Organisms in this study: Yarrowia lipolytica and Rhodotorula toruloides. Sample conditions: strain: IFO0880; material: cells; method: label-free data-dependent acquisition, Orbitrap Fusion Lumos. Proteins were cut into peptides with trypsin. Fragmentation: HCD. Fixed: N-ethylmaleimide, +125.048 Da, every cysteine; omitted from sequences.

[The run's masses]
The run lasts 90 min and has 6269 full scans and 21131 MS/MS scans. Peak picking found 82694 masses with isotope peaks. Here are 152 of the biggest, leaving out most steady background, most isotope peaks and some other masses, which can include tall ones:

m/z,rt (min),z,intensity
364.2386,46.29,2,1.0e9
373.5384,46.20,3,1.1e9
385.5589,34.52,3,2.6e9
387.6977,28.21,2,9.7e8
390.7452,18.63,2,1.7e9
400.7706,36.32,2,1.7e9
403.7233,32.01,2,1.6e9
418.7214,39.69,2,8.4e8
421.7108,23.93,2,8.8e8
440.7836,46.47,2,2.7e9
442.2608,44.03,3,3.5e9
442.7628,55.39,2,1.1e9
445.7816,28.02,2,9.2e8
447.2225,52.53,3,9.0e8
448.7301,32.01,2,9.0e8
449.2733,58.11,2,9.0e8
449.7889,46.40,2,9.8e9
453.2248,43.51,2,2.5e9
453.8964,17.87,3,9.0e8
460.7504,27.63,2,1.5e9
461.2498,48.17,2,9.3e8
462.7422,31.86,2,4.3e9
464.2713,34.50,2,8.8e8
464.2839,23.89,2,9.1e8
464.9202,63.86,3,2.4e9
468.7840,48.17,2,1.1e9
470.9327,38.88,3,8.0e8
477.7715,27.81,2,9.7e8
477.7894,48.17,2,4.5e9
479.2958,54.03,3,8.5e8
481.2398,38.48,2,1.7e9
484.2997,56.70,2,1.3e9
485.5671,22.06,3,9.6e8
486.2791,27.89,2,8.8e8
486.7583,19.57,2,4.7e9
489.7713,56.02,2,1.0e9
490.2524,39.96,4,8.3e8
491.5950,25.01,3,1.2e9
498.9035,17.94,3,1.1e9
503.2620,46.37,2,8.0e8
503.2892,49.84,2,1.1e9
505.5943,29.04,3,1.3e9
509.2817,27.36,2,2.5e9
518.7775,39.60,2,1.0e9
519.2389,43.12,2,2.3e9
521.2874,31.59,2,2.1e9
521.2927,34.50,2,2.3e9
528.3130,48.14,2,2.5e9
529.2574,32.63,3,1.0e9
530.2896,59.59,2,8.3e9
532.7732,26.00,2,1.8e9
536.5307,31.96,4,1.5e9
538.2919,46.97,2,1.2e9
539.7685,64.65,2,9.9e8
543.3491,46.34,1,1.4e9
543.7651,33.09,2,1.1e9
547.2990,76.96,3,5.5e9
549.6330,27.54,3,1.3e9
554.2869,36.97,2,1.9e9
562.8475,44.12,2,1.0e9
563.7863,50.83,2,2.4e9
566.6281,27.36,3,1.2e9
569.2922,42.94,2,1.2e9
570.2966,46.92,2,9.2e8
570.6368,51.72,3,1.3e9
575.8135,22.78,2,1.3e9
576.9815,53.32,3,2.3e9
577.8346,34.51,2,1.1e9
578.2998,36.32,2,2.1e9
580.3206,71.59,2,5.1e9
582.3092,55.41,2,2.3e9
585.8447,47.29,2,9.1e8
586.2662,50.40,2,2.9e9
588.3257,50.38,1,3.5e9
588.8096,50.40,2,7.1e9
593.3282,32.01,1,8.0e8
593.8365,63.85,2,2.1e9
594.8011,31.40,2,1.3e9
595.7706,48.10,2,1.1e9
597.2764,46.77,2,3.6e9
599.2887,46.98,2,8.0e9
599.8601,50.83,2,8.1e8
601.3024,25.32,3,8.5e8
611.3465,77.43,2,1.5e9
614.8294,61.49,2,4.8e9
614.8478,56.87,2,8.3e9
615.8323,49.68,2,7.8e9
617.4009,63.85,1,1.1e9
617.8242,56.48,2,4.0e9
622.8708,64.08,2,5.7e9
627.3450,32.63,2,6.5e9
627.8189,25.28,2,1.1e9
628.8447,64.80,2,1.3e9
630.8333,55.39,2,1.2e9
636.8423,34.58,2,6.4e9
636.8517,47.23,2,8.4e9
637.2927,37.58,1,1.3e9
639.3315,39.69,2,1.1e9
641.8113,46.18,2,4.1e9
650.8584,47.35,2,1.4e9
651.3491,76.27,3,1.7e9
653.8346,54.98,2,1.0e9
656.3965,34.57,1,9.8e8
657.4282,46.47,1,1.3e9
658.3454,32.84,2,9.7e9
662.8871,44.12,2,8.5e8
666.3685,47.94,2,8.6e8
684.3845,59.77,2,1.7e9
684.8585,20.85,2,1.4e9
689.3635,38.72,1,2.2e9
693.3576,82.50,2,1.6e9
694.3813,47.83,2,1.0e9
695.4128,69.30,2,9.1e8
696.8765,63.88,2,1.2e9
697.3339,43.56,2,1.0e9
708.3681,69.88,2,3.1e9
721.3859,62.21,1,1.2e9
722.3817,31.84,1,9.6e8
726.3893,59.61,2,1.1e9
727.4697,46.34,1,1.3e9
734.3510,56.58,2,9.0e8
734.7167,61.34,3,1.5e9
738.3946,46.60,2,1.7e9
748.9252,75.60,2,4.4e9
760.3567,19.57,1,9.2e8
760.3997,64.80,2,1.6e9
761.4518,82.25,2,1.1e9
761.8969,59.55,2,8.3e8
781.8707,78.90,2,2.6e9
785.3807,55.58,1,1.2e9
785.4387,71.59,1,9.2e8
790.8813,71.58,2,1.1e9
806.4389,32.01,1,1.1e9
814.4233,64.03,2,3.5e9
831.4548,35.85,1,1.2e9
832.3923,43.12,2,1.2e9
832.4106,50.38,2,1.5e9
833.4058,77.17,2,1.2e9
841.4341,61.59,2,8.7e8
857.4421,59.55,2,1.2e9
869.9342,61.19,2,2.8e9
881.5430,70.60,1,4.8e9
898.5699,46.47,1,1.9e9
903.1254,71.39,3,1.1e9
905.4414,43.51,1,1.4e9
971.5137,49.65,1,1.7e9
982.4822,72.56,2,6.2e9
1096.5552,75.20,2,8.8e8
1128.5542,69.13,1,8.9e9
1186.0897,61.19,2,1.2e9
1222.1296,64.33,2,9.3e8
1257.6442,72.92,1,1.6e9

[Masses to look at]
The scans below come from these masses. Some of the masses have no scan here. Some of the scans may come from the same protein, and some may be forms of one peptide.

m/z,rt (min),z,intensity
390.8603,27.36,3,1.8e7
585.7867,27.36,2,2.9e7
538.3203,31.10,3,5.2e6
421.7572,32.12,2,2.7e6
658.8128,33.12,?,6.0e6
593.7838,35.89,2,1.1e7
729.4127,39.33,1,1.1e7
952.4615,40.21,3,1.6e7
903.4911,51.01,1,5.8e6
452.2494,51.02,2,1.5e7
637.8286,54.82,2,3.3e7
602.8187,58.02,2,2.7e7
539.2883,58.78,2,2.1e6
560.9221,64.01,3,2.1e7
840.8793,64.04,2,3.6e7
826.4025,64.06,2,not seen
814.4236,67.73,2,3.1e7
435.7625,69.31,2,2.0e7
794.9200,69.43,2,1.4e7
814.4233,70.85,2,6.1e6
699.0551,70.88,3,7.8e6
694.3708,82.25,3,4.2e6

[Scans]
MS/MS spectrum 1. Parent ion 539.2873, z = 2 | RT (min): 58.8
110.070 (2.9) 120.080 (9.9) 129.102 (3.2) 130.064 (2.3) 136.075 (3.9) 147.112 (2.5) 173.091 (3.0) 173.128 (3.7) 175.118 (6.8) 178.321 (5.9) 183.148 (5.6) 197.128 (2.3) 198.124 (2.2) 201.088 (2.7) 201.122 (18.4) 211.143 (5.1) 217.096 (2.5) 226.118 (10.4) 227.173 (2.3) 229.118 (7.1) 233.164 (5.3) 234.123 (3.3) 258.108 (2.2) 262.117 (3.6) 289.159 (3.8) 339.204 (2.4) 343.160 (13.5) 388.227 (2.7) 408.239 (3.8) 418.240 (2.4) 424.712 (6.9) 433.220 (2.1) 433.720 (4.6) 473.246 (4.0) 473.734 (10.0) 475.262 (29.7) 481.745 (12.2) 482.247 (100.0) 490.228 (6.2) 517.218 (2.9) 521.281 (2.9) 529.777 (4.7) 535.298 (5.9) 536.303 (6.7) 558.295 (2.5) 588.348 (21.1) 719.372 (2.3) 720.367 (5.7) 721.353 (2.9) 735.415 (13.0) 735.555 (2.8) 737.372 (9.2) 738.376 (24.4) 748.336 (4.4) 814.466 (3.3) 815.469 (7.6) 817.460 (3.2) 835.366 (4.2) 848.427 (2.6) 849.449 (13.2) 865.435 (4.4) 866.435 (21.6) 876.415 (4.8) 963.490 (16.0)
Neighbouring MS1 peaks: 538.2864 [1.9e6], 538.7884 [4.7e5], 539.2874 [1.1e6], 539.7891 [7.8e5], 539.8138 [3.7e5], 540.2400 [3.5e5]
Peptide matches:
1) DLNFIGTAAR (prob. 0.99)
Peak assignments: 120.08 is Imm-F, 175.12 is y1, 201.12 is a2, 229.12 is b2, 343.16 is b3, 418.24 is y4, 475.26 is y5, 490.23 is b4, 588.35 is y6, 735.42 is y7, 849.45 is y8

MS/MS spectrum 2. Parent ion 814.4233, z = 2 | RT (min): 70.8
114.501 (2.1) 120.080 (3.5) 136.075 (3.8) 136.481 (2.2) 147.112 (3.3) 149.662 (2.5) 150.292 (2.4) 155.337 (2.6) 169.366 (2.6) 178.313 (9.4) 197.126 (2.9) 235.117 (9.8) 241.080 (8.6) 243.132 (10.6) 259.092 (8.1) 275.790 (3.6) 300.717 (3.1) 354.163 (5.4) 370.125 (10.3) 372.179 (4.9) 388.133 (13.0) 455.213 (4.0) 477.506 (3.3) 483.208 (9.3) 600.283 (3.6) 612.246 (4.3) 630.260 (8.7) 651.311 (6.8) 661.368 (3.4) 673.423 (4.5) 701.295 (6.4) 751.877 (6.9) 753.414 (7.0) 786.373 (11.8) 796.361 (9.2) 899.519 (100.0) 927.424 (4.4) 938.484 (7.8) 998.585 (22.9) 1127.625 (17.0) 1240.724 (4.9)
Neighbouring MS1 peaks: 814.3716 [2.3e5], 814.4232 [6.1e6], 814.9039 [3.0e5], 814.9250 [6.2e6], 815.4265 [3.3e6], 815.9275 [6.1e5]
Peptide matches:
1) EEELEVPEGVTVAVK (prob. 0.99)
Peak assignments: 147.11 is y1, 197.13 is int VP, 241.08 is b2-H2O, 243.13 is int EL, 259.09 is b2, 370.13 is b3-H2O, 388.13 is b3, 455.21 is int EVPE, 483.21 is b4-H2O, 612.25 is b5-H2O, 630.26 is b5, 673.42 is y7, 899.52 is y9, 998.59 is y10, 1127.63 is y11, 1240.72 is y12

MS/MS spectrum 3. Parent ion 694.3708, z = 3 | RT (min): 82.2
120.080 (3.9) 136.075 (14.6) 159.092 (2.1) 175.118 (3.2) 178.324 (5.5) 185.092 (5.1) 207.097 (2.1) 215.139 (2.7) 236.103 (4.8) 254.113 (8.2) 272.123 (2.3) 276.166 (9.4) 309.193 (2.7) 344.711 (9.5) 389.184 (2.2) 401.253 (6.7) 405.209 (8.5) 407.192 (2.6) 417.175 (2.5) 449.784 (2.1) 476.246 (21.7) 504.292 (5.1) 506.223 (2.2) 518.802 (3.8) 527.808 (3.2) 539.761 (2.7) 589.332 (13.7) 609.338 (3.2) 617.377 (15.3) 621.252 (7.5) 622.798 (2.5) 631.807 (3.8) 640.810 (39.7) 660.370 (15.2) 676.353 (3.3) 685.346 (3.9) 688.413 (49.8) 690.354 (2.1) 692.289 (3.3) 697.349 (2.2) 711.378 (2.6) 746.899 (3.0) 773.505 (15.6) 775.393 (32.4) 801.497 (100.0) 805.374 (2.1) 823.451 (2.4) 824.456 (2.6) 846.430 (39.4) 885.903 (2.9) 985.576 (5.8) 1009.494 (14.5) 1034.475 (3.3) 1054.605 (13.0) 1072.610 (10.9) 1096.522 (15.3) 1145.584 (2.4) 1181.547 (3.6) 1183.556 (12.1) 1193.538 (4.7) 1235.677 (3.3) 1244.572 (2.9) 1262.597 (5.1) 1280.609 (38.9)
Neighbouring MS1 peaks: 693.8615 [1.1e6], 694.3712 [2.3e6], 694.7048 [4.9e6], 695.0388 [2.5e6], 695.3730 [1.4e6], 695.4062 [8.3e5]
Peptide matches:
1) RSFLIALPSSYADALAETR (prob. 0.99)
Peak assignments: 120.08 is Imm-F, 136.08 is Imm-Y, 175.12 is y1, 185.09 is int PS, 254.11 is int PSS-H2O, 272.12 is int PSS, 276.17 is y2, 309.19 is b5²⁺, 344.71 is b6²⁺, 401.25 is b7²⁺, 405.21 is y3, 476.25 is y4, 504.29 is b4, 506.22 is int PSSYA, 527.81 is b10-H2O²⁺, 539.76 is y10-H2O²⁺, 589.33 is y5, 609.34 is b11-H2O²⁺, 617.38 is b5, 621.25 is int PSSYAD, 631.81 is y12-H2O²⁺, 640.81 is y12²⁺, 660.37 is y6, 688.41 is b6, 697.35 is y13²⁺, 711.38 is b13²⁺, 746.90 is b14²⁺, 773.51 is a7, 775.39 is y7, 801.50 is b7, 846.43 is y8, 985.58 is b9, 1009.49 is y9, 1054.61 is b10-H2O, 1072.61 is b10, 1096.52 is y10, 1183.56 is y11, 1235.68 is b11, 1262.60 is y12-H2O, 1280.61 is y12

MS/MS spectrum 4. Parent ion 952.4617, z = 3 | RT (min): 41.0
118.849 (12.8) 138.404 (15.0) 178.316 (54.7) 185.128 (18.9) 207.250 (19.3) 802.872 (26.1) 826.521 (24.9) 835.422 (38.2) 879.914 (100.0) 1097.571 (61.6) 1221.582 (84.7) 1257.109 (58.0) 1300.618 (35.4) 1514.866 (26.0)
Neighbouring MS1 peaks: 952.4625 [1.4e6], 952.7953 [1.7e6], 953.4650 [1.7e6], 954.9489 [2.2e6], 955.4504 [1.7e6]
Peptide matches:
1) LAASAGNSRPATPGPASGNDEVSEETTLR (prob. 0.90)
Peak assignments: 185.13 is b2, 802.87 is y15²⁺, 835.42 is y7, 879.91 is y17²⁺, 1097.57 is b12, 1221.58 is y24²⁺, 1257.11 is y25²⁺, 1300.62 is y26²⁺

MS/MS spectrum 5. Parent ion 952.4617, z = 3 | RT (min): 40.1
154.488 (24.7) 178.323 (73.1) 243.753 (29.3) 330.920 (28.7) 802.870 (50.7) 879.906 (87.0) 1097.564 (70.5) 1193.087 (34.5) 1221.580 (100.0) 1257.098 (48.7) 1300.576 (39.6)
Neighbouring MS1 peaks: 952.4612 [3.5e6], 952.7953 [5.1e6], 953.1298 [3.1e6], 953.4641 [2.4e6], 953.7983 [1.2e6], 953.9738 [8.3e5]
The same precursor as scan 4. Recurring here: scan 4's b12, y15²⁺, y17²⁺, y24²⁺ and y25²⁺.
Peptide matches:
1) LAASAGNSRPATPGPASGNDEVSEETTLR (prob. 0.60)
2) none of these (prob. 0.40)
Peak assignments: 802.87 is y15²⁺, 879.91 is y17²⁺, 1097.56 is b12, 1193.09 is y23²⁺, 1221.58 is y24²⁺, 1257.10 is y25²⁺

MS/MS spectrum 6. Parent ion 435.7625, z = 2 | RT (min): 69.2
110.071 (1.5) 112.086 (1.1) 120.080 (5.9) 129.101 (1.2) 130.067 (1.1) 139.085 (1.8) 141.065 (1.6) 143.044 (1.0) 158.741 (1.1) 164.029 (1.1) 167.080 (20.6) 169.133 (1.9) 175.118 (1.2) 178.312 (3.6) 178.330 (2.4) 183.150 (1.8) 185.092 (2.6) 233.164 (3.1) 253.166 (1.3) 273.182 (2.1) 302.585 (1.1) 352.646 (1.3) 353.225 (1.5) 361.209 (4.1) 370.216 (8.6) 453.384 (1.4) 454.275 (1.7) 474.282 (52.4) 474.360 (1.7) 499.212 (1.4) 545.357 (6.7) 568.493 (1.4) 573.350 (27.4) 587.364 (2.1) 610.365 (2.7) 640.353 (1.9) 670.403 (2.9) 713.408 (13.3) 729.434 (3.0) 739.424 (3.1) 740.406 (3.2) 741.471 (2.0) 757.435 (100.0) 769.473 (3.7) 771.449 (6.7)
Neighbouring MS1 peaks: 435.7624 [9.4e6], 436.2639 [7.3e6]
Peptide matches:
1) LSPVIWR (prob. 0.80)
2) none of these (prob. 0.20)
Peak assignments: 112.09 is Imm-R-NH3, 167.08 is int SP-H2O, 175.12 is y1, 185.09 is int SP, 370.22 is y6-H2O²⁺, 474.28 is y3, 573.35 is y4, 670.40 is y5, 739.42 is y6-H2O, 740.41 is y6-NH3, 757.44 is y6

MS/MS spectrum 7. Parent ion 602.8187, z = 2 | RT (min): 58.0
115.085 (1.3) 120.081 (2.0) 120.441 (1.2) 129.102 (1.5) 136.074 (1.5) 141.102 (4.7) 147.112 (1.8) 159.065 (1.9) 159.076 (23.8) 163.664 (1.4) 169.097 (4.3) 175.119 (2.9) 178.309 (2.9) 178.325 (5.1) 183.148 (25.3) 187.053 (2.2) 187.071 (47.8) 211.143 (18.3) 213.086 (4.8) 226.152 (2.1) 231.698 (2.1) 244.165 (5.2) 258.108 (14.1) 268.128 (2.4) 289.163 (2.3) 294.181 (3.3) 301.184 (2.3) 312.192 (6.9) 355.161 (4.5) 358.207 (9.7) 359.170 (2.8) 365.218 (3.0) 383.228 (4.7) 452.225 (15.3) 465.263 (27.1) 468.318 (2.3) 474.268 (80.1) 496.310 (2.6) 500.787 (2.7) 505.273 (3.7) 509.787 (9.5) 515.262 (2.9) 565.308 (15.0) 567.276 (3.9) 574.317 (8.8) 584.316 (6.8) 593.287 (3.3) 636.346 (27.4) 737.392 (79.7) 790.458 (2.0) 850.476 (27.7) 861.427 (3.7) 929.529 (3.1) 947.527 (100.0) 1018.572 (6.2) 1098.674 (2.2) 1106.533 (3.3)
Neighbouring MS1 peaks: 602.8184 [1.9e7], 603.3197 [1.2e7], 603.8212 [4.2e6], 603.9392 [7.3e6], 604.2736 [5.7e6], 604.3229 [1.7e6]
Peptide matches:
1) DAAPLTALYNR (prob. 0.99)
Peak assignments: 136.07 is Imm-Y, 141.10 is int AP-CO, 159.08 is a2, 169.10 is int AP, 175.12 is y1, 183.15 is int PL-CO, 187.07 is b2, 211.14 is int PL, 258.11 is b3, 289.16 is y2, 294.18 is int PLT-H2O, 312.19 is int PLT, 355.16 is b4, 383.23 is int APLT, 452.23 is y3, 465.26 is y8-H2O²⁺, 474.27 is y8²⁺, 496.31 is int PLTAL, 509.79 is y9²⁺, 565.31 is y4, 636.35 is y5, 737.39 is y6, 850.48 is y7, 947.53 is y8, 1018.57 is y9

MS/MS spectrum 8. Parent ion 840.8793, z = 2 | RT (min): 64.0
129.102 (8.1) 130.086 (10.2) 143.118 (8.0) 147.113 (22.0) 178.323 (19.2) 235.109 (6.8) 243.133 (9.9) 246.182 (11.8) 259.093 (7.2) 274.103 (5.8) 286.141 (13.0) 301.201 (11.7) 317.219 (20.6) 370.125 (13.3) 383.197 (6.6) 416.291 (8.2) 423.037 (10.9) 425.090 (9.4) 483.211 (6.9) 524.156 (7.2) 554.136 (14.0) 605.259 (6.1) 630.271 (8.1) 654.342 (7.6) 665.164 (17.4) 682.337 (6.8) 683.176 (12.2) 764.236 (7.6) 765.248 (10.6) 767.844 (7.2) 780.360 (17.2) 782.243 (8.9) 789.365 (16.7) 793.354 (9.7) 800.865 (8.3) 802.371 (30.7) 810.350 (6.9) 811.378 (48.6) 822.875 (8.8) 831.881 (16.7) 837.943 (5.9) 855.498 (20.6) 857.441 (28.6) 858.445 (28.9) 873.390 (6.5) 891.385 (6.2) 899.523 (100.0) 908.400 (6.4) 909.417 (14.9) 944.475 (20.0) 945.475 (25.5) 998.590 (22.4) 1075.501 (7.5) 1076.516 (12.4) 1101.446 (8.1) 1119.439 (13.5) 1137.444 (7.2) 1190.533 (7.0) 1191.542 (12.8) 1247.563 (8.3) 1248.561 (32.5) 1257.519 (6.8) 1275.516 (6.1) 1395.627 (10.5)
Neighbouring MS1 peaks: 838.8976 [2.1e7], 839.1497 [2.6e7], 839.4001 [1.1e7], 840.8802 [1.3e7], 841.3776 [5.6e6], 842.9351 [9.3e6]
Against scan 2, the neutral mass is about 52.91 Da heavier. Shared peaks include scan 2's b2, y1, y9 and y10. Shifted by that mass: scan 2's b5 to 683.18.
Peptide matches:
1) EEELEVPEGVTVAVK plus an iron(III) ion in place of three protons (+52.911 Da), site not determined (prob. 0.90)
Peak assignments: 129.10 is y1-H2O, 130.09 is y1-NH3, 147.11 is y1, 246.18 is y2, 259.09 is b2, 286.14 is int EGV, 317.22 is y3, 416.29 is y4, 423.04 is b3-H2O, 425.09 is int EE(fe)L, 524.16 is int E(fe)LEV, 554.14 is b4, 665.16 is b5-H2O, 683.18 is b5, 764.24 is b6-H2O, 767.84 is y14-NH3²⁺, 782.24 is b6, 831.88 is precursor-H2O²⁺, 899.52 is y9, 998.59 is y10

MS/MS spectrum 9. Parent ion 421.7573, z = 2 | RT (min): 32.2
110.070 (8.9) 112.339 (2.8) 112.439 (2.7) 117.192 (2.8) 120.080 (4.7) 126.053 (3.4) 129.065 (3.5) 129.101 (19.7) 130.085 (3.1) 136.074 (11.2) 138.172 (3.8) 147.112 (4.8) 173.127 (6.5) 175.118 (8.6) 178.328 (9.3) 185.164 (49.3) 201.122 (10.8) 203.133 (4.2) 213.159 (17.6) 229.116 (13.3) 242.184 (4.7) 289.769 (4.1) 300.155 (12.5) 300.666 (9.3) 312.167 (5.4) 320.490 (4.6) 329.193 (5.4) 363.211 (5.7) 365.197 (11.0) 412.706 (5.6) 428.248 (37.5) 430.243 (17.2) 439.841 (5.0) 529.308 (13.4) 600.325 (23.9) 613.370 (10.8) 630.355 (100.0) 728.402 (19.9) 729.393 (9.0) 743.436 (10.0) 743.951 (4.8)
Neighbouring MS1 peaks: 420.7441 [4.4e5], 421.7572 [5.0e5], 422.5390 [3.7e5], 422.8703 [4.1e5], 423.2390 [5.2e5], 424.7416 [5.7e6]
Peptide matches:
1) VITVTGPR (prob. 0.99)
Peak assignments: 173.13 is int TV-CO, 175.12 is y1, 185.16 is a2, 201.12 is int TV, 213.16 is b2, 312.17 is y3-NH3, 329.19 is y3, 430.24 is y4, 529.31 is y5, 630.36 is y6, 743.44 is y7

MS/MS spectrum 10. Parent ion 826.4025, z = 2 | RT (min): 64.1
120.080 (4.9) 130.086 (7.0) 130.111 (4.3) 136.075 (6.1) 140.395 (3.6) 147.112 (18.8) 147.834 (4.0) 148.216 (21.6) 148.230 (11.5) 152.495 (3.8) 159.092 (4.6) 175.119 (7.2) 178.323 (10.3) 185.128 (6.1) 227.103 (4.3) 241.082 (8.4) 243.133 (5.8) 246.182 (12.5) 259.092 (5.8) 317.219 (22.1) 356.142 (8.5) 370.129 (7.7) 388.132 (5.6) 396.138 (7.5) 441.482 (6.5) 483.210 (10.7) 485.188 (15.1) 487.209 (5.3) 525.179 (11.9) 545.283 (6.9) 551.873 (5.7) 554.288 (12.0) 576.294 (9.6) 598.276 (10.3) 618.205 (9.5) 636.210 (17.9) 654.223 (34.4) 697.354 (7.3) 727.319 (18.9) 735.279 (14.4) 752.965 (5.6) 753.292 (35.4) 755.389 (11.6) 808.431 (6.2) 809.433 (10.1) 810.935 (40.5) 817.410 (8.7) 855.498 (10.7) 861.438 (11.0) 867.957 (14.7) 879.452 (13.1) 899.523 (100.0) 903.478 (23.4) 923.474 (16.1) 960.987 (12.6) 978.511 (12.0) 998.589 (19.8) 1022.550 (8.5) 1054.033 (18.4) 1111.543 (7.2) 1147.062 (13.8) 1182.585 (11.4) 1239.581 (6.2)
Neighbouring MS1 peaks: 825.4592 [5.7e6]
Compared with scan 2, this peptide measures about 23.96 Da heavier. Recurring here: scan 2's b2, y1, y9 and y10. Shifted by that mass: scan 2's b5 to 654.22.
Peptide matches:
1) EEELEVPEGVTVAVK + an aluminium ion in place of three protons (+23.958 Da) (site open) (prob. 0.90)
Peak assignments: 130.09 is y1-NH3, 147.11 is y1, 241.08 is b2-H2O, 246.18 is y2, 259.09 is b2, 317.22 is y3, 396.14 is int EE(al)L, 525.18 is b4, 636.21 is b5-H2O, 654.22 is b5, 697.35 is y13²⁺, 735.28 is b6-H2O, 753.29 is b6, 817.41 is precursor-H2O²⁺, 899.52 is y9, 998.59 is y10

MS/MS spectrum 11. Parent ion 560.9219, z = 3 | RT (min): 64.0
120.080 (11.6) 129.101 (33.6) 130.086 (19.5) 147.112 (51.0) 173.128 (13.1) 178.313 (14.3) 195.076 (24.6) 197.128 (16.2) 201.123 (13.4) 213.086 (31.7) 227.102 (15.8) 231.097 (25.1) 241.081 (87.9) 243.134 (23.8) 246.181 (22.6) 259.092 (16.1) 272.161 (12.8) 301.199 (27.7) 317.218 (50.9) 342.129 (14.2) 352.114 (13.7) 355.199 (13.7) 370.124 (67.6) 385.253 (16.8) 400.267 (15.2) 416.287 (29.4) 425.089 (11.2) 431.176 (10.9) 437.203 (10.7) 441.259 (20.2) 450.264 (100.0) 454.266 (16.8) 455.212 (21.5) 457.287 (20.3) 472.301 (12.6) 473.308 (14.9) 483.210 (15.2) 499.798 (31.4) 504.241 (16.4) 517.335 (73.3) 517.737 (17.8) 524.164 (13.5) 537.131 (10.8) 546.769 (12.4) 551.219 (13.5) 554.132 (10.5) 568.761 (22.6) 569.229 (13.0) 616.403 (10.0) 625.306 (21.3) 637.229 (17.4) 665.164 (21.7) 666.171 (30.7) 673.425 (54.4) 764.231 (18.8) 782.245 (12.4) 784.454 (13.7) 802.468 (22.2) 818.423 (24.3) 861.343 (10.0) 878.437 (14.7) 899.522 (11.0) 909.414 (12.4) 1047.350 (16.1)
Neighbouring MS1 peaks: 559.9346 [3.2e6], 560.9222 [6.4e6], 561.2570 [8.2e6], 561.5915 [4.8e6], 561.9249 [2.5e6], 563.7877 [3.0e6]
The same neutral mass as scan 8, in a different charge state and at about the same time. A modification may sit on another residue here, which would move the fragments between the two sites. Shared peaks include that scan's b2, b6, y1, y2, y3, y4 and y9.
Peptide matches:
1) EEELEVPEGVTVAVK, carrying an iron(III) ion in place of three protons (+52.911 Da) at an undetermined site (prob. 0.90)
Peak assignments: 129.10 is y1-H2O, 130.09 is y1-NH3, 147.11 is y1, 173.13 is int VT-CO, 197.13 is int VP, 201.12 is int VT, 227.10 is int PE, 231.10 is a2, 241.08 is b2-H2O, 243.13 is int EL, 246.18 is y2, 259.09 is b2, 272.16 is int TVA, 317.22 is y3, 370.12 is b3-H2O, 416.29 is y4, 425.09 is int ELE(fe), 441.26 is y9-H2O²⁺, 450.26 is y9²⁺, 483.21 is b4-H2O, 499.80 is y10²⁺, 517.34 is y5, 554.13 is int EELE(fe), 616.40 is y6, 665.16 is b5-H2O, 673.43 is y7, 764.23 is b6-H2O, 782.25 is b6, 784.45 is y8-H2O, 802.47 is y8, 899.52 is y9, 1047.35 is b9-H2O

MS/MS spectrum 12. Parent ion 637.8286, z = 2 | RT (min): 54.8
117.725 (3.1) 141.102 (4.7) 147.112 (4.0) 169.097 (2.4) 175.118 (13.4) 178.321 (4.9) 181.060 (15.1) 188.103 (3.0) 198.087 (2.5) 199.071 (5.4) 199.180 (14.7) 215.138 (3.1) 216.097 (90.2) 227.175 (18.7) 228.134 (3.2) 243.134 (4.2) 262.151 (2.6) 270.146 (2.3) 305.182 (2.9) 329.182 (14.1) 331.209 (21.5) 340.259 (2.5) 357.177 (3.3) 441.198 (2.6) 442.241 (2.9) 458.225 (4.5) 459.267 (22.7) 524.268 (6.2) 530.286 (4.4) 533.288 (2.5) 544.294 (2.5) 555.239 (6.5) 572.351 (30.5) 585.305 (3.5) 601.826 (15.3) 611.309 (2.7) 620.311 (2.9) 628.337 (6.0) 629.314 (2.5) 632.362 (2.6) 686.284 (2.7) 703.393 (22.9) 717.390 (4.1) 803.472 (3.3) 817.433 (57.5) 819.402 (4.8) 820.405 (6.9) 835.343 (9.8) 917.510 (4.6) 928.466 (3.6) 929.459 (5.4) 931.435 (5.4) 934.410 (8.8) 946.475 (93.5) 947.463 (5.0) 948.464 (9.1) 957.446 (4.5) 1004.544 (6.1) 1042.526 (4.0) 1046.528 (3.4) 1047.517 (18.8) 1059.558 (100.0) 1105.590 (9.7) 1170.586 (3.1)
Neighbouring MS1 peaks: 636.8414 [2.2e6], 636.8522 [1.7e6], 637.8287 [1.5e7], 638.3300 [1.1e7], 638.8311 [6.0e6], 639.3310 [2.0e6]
Peptide matches:
1) SQIENMIQGVR (prob. 0.99)
Peak assignments: 175.12 is y1, 188.10 is a2, 198.09 is b2-H2O, 199.07 is b2-NH3, 215.14 is int IE-CO, 216.10 is b2, 243.13 is int IE, 329.18 is b3, 331.21 is y3, 441.20 is b4-NH3, 442.24 is y4-NH3, 458.23 is b4, 459.27 is y4, 530.29 is y9²⁺, 555.24 is b5-NH3, 572.35 is y5, 585.31 is y10-H2O²⁺, 629.31 is precursor-NH3²⁺, 686.28 is b6-NH3, 703.39 is y6, 817.43 is y7, 928.47 is y8-H2O, 929.46 is y8-NH3, 946.48 is y8, 1042.53 is y9-NH3, 1059.56 is y9, 1170.59 is y10-NH3
Probably co-isolated: APTSNVAVEVGTK (2+, m/z 636.84): 147.11 is y1, 169.10 is b2, 270.15 is b3, 305.18 is y3, 357.18 is b4, 632.36 is y6

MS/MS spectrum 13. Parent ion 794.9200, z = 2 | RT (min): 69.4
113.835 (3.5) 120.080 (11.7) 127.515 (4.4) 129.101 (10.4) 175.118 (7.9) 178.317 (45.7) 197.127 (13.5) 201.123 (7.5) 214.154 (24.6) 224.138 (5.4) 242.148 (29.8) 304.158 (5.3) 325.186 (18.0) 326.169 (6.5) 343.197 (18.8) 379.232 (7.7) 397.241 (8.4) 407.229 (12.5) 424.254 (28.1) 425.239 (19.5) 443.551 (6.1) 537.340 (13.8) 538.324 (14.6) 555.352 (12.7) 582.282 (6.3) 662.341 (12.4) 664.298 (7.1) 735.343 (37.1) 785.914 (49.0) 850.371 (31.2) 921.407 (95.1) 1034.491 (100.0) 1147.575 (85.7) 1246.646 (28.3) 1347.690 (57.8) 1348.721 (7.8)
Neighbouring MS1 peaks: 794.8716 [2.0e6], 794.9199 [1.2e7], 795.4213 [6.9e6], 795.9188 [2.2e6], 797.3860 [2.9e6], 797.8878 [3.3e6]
Peptide matches:
1) QLTVLIADAQTMER (prob. 0.99)
Peak assignments: 175.12 is y1, 201.12 is int TV, 214.15 is a2, 224.14 is b2-H2O, 242.15 is b2, 304.16 is y2, 325.19 is b3-H2O, 326.17 is b3-NH3, 343.20 is b3, 424.25 is b4-H2O, 425.24 is b4-NH3, 537.34 is b5-H2O, 538.32 is b5-NH3, 555.35 is b5, 735.34 is y6, 785.91 is precursor-H2O²⁺, 850.37 is y7, 921.41 is y8, 1034.49 is y9, 1147.58 is y10, 1246.65 is y11, 1347.69 is y12

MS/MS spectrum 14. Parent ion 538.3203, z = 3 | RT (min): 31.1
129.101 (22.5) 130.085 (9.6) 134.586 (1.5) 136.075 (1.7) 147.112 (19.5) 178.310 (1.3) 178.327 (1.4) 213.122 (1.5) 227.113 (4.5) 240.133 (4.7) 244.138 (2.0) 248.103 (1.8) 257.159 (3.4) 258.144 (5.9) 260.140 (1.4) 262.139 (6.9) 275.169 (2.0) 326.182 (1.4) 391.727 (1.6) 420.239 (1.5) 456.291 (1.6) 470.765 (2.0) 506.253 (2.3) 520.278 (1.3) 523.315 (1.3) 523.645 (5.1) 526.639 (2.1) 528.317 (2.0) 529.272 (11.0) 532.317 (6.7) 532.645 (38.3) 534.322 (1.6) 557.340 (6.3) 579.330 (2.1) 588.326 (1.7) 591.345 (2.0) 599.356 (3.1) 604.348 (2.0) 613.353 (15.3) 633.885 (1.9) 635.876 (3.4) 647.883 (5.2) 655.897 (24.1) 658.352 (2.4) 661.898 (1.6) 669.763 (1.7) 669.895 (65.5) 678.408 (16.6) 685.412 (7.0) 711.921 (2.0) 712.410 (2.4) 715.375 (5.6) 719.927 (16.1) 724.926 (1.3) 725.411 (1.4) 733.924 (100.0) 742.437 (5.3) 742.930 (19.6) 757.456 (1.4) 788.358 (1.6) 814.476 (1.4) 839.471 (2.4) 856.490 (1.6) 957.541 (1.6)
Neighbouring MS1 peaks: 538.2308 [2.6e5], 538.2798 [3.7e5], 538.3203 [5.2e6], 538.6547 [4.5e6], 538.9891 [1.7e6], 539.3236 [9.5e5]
Peptide matches:
1) SRVITVTGPRGTLQK (prob. 0.99)
Peak assignments: 129.10 is y1-H2O, 130.09 is y1-NH3, 147.11 is y1, 227.11 is b2-NH3, 244.14 is b2, 257.16 is y2-H2O, 258.14 is y2-NH3, 275.17 is y2, 326.18 is b3-NH3, 391.73 is y7-NH3²⁺, 420.24 is y8-NH3²⁺, 456.29 is b4, 470.77 is y9-NH3²⁺, 528.32 is y5-H2O, 532.32 is precursor-H2O³⁺, 532.65 is precursor-NH3³⁺, 534.32 is b10²⁺, 557.34 is b5, 579.33 is y11²⁺, 604.35 is b12-H2O²⁺, 613.35 is b12²⁺, 635.88 is y12²⁺, 669.90 is b13²⁺, 685.41 is y13²⁺, 724.93 is b14-H2O²⁺, 725.41 is b14-NH3²⁺, 733.92 is b14²⁺, 757.46 is b7, 814.48 is b8, 839.47 is y8-NH3, 856.49 is y8, 957.54 is y9

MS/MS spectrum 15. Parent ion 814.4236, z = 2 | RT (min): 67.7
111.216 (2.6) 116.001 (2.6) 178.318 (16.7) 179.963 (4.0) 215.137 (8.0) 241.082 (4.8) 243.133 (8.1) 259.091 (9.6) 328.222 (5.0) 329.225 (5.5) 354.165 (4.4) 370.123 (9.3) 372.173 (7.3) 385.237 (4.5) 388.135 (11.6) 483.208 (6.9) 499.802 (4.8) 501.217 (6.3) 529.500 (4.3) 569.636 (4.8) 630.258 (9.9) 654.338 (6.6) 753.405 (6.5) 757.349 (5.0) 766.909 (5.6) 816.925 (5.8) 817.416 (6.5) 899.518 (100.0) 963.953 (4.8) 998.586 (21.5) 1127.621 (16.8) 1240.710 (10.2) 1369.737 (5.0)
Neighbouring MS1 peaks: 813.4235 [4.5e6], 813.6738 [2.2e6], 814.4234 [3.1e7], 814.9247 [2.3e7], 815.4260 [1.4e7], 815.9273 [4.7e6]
The same precursor as scan 2, but 3 min earlier. Recurring here: that scan's b2, b3, b5, y9, y10, y11 and y12.
Peptide matches:
1) EEELEVPEGVTVAVK (prob. 0.90)
Peak assignments: 215.14 is int EL-CO, 241.08 is b2-H2O, 243.13 is int EL, 259.09 is b2, 354.17 is int EEL-H2O, 370.12 is b3-H2O, 372.17 is int EEL, 388.14 is b3, 483.21 is b4-H2O, 499.80 is y10²⁺, 501.22 is b4, 630.26 is b5, 899.52 is y9, 998.59 is y10, 1127.62 is y11, 1240.71 is y12, 1369.74 is y13

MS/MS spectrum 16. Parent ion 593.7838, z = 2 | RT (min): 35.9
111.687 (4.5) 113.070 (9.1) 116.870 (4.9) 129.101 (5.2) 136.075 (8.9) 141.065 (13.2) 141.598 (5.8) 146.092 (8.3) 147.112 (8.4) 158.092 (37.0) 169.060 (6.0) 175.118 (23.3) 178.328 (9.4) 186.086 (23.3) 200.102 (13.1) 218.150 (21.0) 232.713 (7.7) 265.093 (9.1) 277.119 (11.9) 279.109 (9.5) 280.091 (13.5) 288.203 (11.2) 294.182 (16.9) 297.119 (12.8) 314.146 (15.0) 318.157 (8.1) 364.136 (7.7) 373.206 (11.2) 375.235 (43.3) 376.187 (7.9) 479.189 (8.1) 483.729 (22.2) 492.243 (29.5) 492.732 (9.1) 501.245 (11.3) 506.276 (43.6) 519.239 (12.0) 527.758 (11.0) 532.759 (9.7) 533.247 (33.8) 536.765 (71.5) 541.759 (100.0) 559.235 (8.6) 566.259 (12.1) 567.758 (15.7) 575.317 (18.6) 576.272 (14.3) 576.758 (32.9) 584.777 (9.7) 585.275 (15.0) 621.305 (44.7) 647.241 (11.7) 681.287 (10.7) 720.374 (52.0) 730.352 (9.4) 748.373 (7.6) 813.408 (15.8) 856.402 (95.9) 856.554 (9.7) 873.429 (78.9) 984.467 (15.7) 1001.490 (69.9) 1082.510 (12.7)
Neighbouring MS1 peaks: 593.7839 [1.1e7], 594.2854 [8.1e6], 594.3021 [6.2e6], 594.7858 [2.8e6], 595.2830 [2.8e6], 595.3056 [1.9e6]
Peptide matches:
1) NAQH(ox)VDMSIR (prob. 0.90)
Peak assignments: 158.09 is a2, 169.06 is b2-NH3, 175.12 is y1, 186.09 is b2, 200.10 is int AQ, 288.20 is y2, 297.12 is b3-NH3, 314.15 is b3, 375.24 is y3, 492.24 is y8-H2O²⁺, 492.73 is y8-NH3²⁺, 501.25 is y8²⁺, 506.28 is y4, 527.76 is y9-H2O²⁺, 536.77 is y9²⁺, 566.26 is b5, 584.78 is precursor-H2O²⁺, 585.28 is precursor-NH3²⁺, 621.31 is y5, 681.29 is b6, 720.37 is y6, 856.40 is y7-NH3, 873.43 is y7, 984.47 is y8-NH3, 1001.49 is y8

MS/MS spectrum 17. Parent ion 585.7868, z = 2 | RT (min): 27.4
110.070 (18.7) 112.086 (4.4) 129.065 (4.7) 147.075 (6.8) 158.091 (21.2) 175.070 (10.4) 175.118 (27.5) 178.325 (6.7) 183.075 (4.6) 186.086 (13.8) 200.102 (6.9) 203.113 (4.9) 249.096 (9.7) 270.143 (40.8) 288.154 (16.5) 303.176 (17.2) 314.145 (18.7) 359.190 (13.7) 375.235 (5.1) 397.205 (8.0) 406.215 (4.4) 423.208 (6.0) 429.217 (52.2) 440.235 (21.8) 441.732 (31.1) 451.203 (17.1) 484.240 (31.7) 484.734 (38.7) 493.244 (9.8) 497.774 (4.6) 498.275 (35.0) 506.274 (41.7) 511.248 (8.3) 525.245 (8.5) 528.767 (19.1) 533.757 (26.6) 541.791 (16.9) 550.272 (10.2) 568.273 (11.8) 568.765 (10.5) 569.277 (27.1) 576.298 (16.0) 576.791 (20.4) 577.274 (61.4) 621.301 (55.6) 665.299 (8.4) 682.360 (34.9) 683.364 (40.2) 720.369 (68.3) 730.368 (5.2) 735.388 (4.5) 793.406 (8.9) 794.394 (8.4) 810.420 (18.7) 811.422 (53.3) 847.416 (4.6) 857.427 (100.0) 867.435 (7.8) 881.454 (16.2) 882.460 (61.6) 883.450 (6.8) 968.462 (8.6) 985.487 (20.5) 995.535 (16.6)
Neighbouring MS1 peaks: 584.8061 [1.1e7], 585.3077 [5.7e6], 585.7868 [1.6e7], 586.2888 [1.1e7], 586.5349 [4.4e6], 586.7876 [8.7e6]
Compared with scan 16, the neutral mass is about 15.99 Da lighter. Recurring here: that scan's b2, b3, y1, y3, y4, y5 and y6. Shifted by that mass, divided by the ion's charge: that scan's b5 to 550.27, b6 to 665.30, y7 to 857.43, y8 to 985.49, y8²⁺ to 493.24.
Peptide matches:
1) NAQHVDMSIR (prob. 0.99)
Peak assignments: 110.07 is Imm-H, 112.09 is Imm-R-NH3, 158.09 is a2, 175.12 is y1, 186.09 is b2, 200.10 is int AQ, 314.15 is b3, 375.24 is y3, 423.21 is a4, 429.22 is y7²⁺, 451.20 is b4, 484.24 is y8-H2O²⁺, 484.73 is y8-NH3²⁺, 493.24 is y8²⁺, 506.27 is y4, 528.77 is y9²⁺, 550.27 is b5, 577.27 is precursor-NH3²⁺, 621.30 is y5, 665.30 is b6, 720.37 is y6, 857.43 is y7, 968.46 is y8-NH3, 985.49 is y8
Probably co-isolated: SSLAQLEHQR (2+, m/z 584.81): 175.07 is b2, 288.15 is b3, 303.18 is y2, 359.19 is b4, 440.24 is y3, 569.28 is y4, 682.36 is y5, 810.42 is y6, 881.45 is y7

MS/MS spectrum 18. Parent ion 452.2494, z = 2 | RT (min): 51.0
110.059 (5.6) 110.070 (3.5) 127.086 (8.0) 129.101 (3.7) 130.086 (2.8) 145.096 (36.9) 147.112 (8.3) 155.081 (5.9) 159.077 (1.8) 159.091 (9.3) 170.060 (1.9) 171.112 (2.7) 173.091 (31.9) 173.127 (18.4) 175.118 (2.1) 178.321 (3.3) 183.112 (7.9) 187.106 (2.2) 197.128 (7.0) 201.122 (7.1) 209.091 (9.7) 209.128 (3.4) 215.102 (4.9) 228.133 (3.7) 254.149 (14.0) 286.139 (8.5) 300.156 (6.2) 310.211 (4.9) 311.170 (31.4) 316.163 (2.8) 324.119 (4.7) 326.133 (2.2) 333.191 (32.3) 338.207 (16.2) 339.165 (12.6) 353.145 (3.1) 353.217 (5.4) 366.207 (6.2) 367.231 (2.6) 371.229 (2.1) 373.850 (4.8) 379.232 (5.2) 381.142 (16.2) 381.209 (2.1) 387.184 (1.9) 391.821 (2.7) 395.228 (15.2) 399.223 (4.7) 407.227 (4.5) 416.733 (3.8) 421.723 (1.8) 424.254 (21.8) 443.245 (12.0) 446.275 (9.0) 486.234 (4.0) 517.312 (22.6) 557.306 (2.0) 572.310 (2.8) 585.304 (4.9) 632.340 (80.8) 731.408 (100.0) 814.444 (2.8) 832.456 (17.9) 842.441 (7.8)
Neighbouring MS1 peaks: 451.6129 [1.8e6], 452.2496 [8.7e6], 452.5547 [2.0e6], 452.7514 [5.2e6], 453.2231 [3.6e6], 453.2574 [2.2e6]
Peptide matches:
1) ATVDALWK (prob. 0.99)
Peak assignments: 129.10 is y1-H2O, 130.09 is y1-NH3, 145.10 is a2, 147.11 is y1, 155.08 is b2-H2O, 159.09 is Imm-W, 173.09 is b2, 173.13 is int TV-CO, 183.11 is int TV-H2O, 187.11 is int VD-CO, 201.12 is int TV, 215.10 is int VD, 254.15 is b3-H2O, 286.14 is int VDA, 300.16 is int DAL, 316.16 is y2-NH3, 333.19 is y2, 366.21 is y6²⁺, 387.18 is b4, 399.22 is int VDAL, 416.73 is y7²⁺, 443.25 is precursor-H2O²⁺, 446.28 is y3, 486.23 is int DALW, 517.31 is y4, 632.34 is y5, 731.41 is y6, 814.44 is y7-H2O, 832.46 is y7

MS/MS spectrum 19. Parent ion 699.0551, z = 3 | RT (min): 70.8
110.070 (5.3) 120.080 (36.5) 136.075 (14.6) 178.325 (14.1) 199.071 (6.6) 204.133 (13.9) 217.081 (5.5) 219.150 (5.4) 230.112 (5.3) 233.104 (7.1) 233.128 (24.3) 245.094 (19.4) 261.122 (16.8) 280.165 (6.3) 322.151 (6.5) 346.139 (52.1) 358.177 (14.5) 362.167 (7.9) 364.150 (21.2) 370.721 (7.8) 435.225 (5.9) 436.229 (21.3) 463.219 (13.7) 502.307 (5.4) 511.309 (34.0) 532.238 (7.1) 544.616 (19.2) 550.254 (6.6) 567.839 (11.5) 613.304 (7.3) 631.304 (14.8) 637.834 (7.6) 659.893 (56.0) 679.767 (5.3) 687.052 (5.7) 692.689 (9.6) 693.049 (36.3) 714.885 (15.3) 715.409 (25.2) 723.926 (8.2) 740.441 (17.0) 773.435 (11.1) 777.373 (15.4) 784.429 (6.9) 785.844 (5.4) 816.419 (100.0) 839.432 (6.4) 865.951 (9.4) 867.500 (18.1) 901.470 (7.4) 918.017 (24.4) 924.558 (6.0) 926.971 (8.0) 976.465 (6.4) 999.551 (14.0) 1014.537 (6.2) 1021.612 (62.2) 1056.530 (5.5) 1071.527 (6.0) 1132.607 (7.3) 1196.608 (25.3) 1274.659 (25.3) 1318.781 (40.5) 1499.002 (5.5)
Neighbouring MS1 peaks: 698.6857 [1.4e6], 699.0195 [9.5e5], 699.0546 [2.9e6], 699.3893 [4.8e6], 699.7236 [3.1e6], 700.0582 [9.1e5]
Peptide matches:
1) PYTTSVQPSLPALHTTLLR (prob. 0.99)
Peak assignments: 110.07 is Imm-H, 136.08 is Imm-Y, 233.13 is a2, 261.12 is b2, 362.17 is b3, 370.72 is y6²⁺, 435.23 is a4, 463.22 is b4, 502.31 is y9-H2O²⁺, 511.31 is y9²⁺, 532.24 is b5-H2O, 550.25 is b5, 631.30 is b6-H2O, 659.89 is y12²⁺, 693.05 is precursor-H2O³⁺, 715.41 is y13-NH3²⁺, 723.93 is y13²⁺, 740.44 is y6, 777.37 is b7, 839.43 is b16-NH3²⁺, 867.50 is y16²⁺, 918.02 is y17²⁺, 924.56 is y8, 999.55 is y18²⁺, 1021.61 is y9, 1056.53 is b10-H2O, 1318.78 is y12

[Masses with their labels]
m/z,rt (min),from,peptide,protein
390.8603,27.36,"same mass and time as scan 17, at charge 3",NAQHVDMSIR,BY PROTMAP: gi|647397136|emb|CDR39931.1| RHTO0S04e12200g1_1 [Rhodosporidium toruloides] (A0A0K3CJT5)
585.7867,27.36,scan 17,NAQHVDMSIR,BY PROTMAP: gi|647397136|emb|CDR39931.1| RHTO0S04e12200g1_1 [Rhodosporidium toruloides] (A0A0K3CJT5)
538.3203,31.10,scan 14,SRVITVTGPRGTLQK,BY PROTMAP: gi|647397136|emb|CDR39931.1| RHTO0S04e12200g1_1 [Rhodosporidium toruloides] (A0A0K3CJT5)
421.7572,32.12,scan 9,VITVTGPR,BY PROTMAP: gi|647397136|emb|CDR39931.1| RHTO0S04e12200g1_1 [Rhodosporidium toruloides] (A0A0K3CJT5)
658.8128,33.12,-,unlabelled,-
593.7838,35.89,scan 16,NAQH(ox)VDMSIR,BY PROTMAP: gi|647397136|emb|CDR39931.1| RHTO0S04e12200g1_1 [Rhodosporidium toruloides] (A0A0K3CJT5)
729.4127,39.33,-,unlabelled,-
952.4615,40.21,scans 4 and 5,LAASAGNSRPATPGPASGNDEVSEETTLR,Conserved oligomeric Golgi complex subunit 2 (A0A2T0AJ28)
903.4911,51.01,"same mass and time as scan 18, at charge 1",ATVDALWK,"BY PROTMAP: gi|472587033|gb|EMS24532.1| vacuolar sorting protein, Vps52/Sac2 family protein [Rhodosporidium toruloides NP11] gi|647394782|emb|CDR36016.1| RHTO0S01e12332g1_1 [Rhodosporidium toruloides] (A0A0K3C9Y3)"
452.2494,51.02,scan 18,ATVDALWK,"BY PROTMAP: gi|472587033|gb|EMS24532.1| vacuolar sorting protein, Vps52/Sac2 family protein [Rhodosporidium toruloides NP11] gi|647394782|emb|CDR36016.1| RHTO0S01e12332g1_1 [Rhodosporidium toruloides] (A0A0K3C9Y3)"
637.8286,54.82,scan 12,SQIENMIQGVR,BY PROTMAP: gi|647397136|emb|CDR39931.1| RHTO0S04e12200g1_1 [Rhodosporidium toruloides] (A0A0K3CJT5)
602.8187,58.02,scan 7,DAAPLTALYNR,Conserved oligomeric Golgi complex subunit 2 (A0A2T0AJ28)
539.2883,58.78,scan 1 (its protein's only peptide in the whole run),DLNFIGTAAR,RHTO0S02e05754g1_1 (A0A061AHU5) (rests on one peptide)
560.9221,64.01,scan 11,"EEELEVPEGVTVAVK plus an iron(III) ion in place of three protons (+52.911 Da), site not determined",BY PROTMAP: gi|647397136|emb|CDR39931.1| RHTO0S04e12200g1_1 [Rhodosporidium toruloides] (A0A0K3CJT5)
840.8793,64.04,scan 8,EEELEVPEGVTVAVK with an iron(III) ion in place of three protons (+52.911 Da); the site is not settled,BY PROTMAP: gi|647397136|emb|CDR39931.1| RHTO0S04e12200g1_1 [Rhodosporidium toruloides] (A0A0K3CJT5)
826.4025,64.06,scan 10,"EEELEVPEGVTVAVK and an aluminium ion in place of three protons (+23.958 Da), position not fixed by the fragments",BY PROTMAP: gi|647397136|emb|CDR39931.1| RHTO0S04e12200g1_1 [Rhodosporidium toruloides] (A0A0K3CJT5)
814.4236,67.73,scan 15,EEELEVPEGVTVAVK,BY PROTMAP: gi|647397136|emb|CDR39931.1| RHTO0S04e12200g1_1 [Rhodosporidium toruloides] (A0A0K3CJT5)
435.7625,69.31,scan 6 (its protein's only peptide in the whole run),LSPVIWR (uncertain),"RHTO0S06e02520g1_1 (A0A061AWF7), if the peptide is right (rests on one peptide)"
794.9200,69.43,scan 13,QLTVLIADAQTMER,Conserved oligomeric Golgi complex subunit 2 (A0A2T0AJ28)
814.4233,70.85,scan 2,EEELEVPEGVTVAVK,BY PROTMAP: gi|647397136|emb|CDR39931.1| RHTO0S04e12200g1_1 [Rhodosporidium toruloides] (A0A0K3CJT5)
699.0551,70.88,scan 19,PYTTSVQPSLPALHTTLLR,"BY PROTMAP: gi|472587033|gb|EMS24532.1| vacuolar sorting protein, Vps52/Sac2 family protein [Rhodosporidium toruloides NP11] gi|647394782|emb|CDR36016.1| RHTO0S01e12332g1_1 [Rhodosporidium toruloides] (A0A0K3C9Y3)"
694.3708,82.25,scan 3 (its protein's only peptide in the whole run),RSFLIALPSSYADALAETR,Uncharacterized protein (A0A2T0AC19) (rests on one peptide)

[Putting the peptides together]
- Scans 2, 8, 9, 10, 11, 12, 14, 15, 16 and 17: 5 peptides of BY PROTMAP: gi|647397136|emb|CDR39931.1| RHTO0S04e12200g1_1 [Rhodosporidium toruloides] (FGENESH: predicted gene_8.481, A0A0K3CJT5). These scans cover residues 7-46 and 81-91 of its 200 residues.
- Scans 4, 7 and 13: 3 peptides of Conserved oligomeric Golgi complex subunit 2 (AAT19DRAFT_9067, A0A2T0AJ28). These scans cover residues 355-365 and 602-644 of its 856 residues. Scan 5 may belong here too.
- Scans 18 and 19: 2 peptides of BY PROTMAP: gi|472587033|gb|EMS24532.1| vacuolar sorting protein, Vps52/Sac2 family protein [Rhodosporidium toruloides NP11] gi|647394782|emb|CDR36016.1| RHTO0S01e12332g1_1 [Rhodosporidium toruloides] (FGENESH: predicted gene_2.355, A0A0K3C9Y3). These scans cover residues 212-230 and 456-463 of its 694 residues.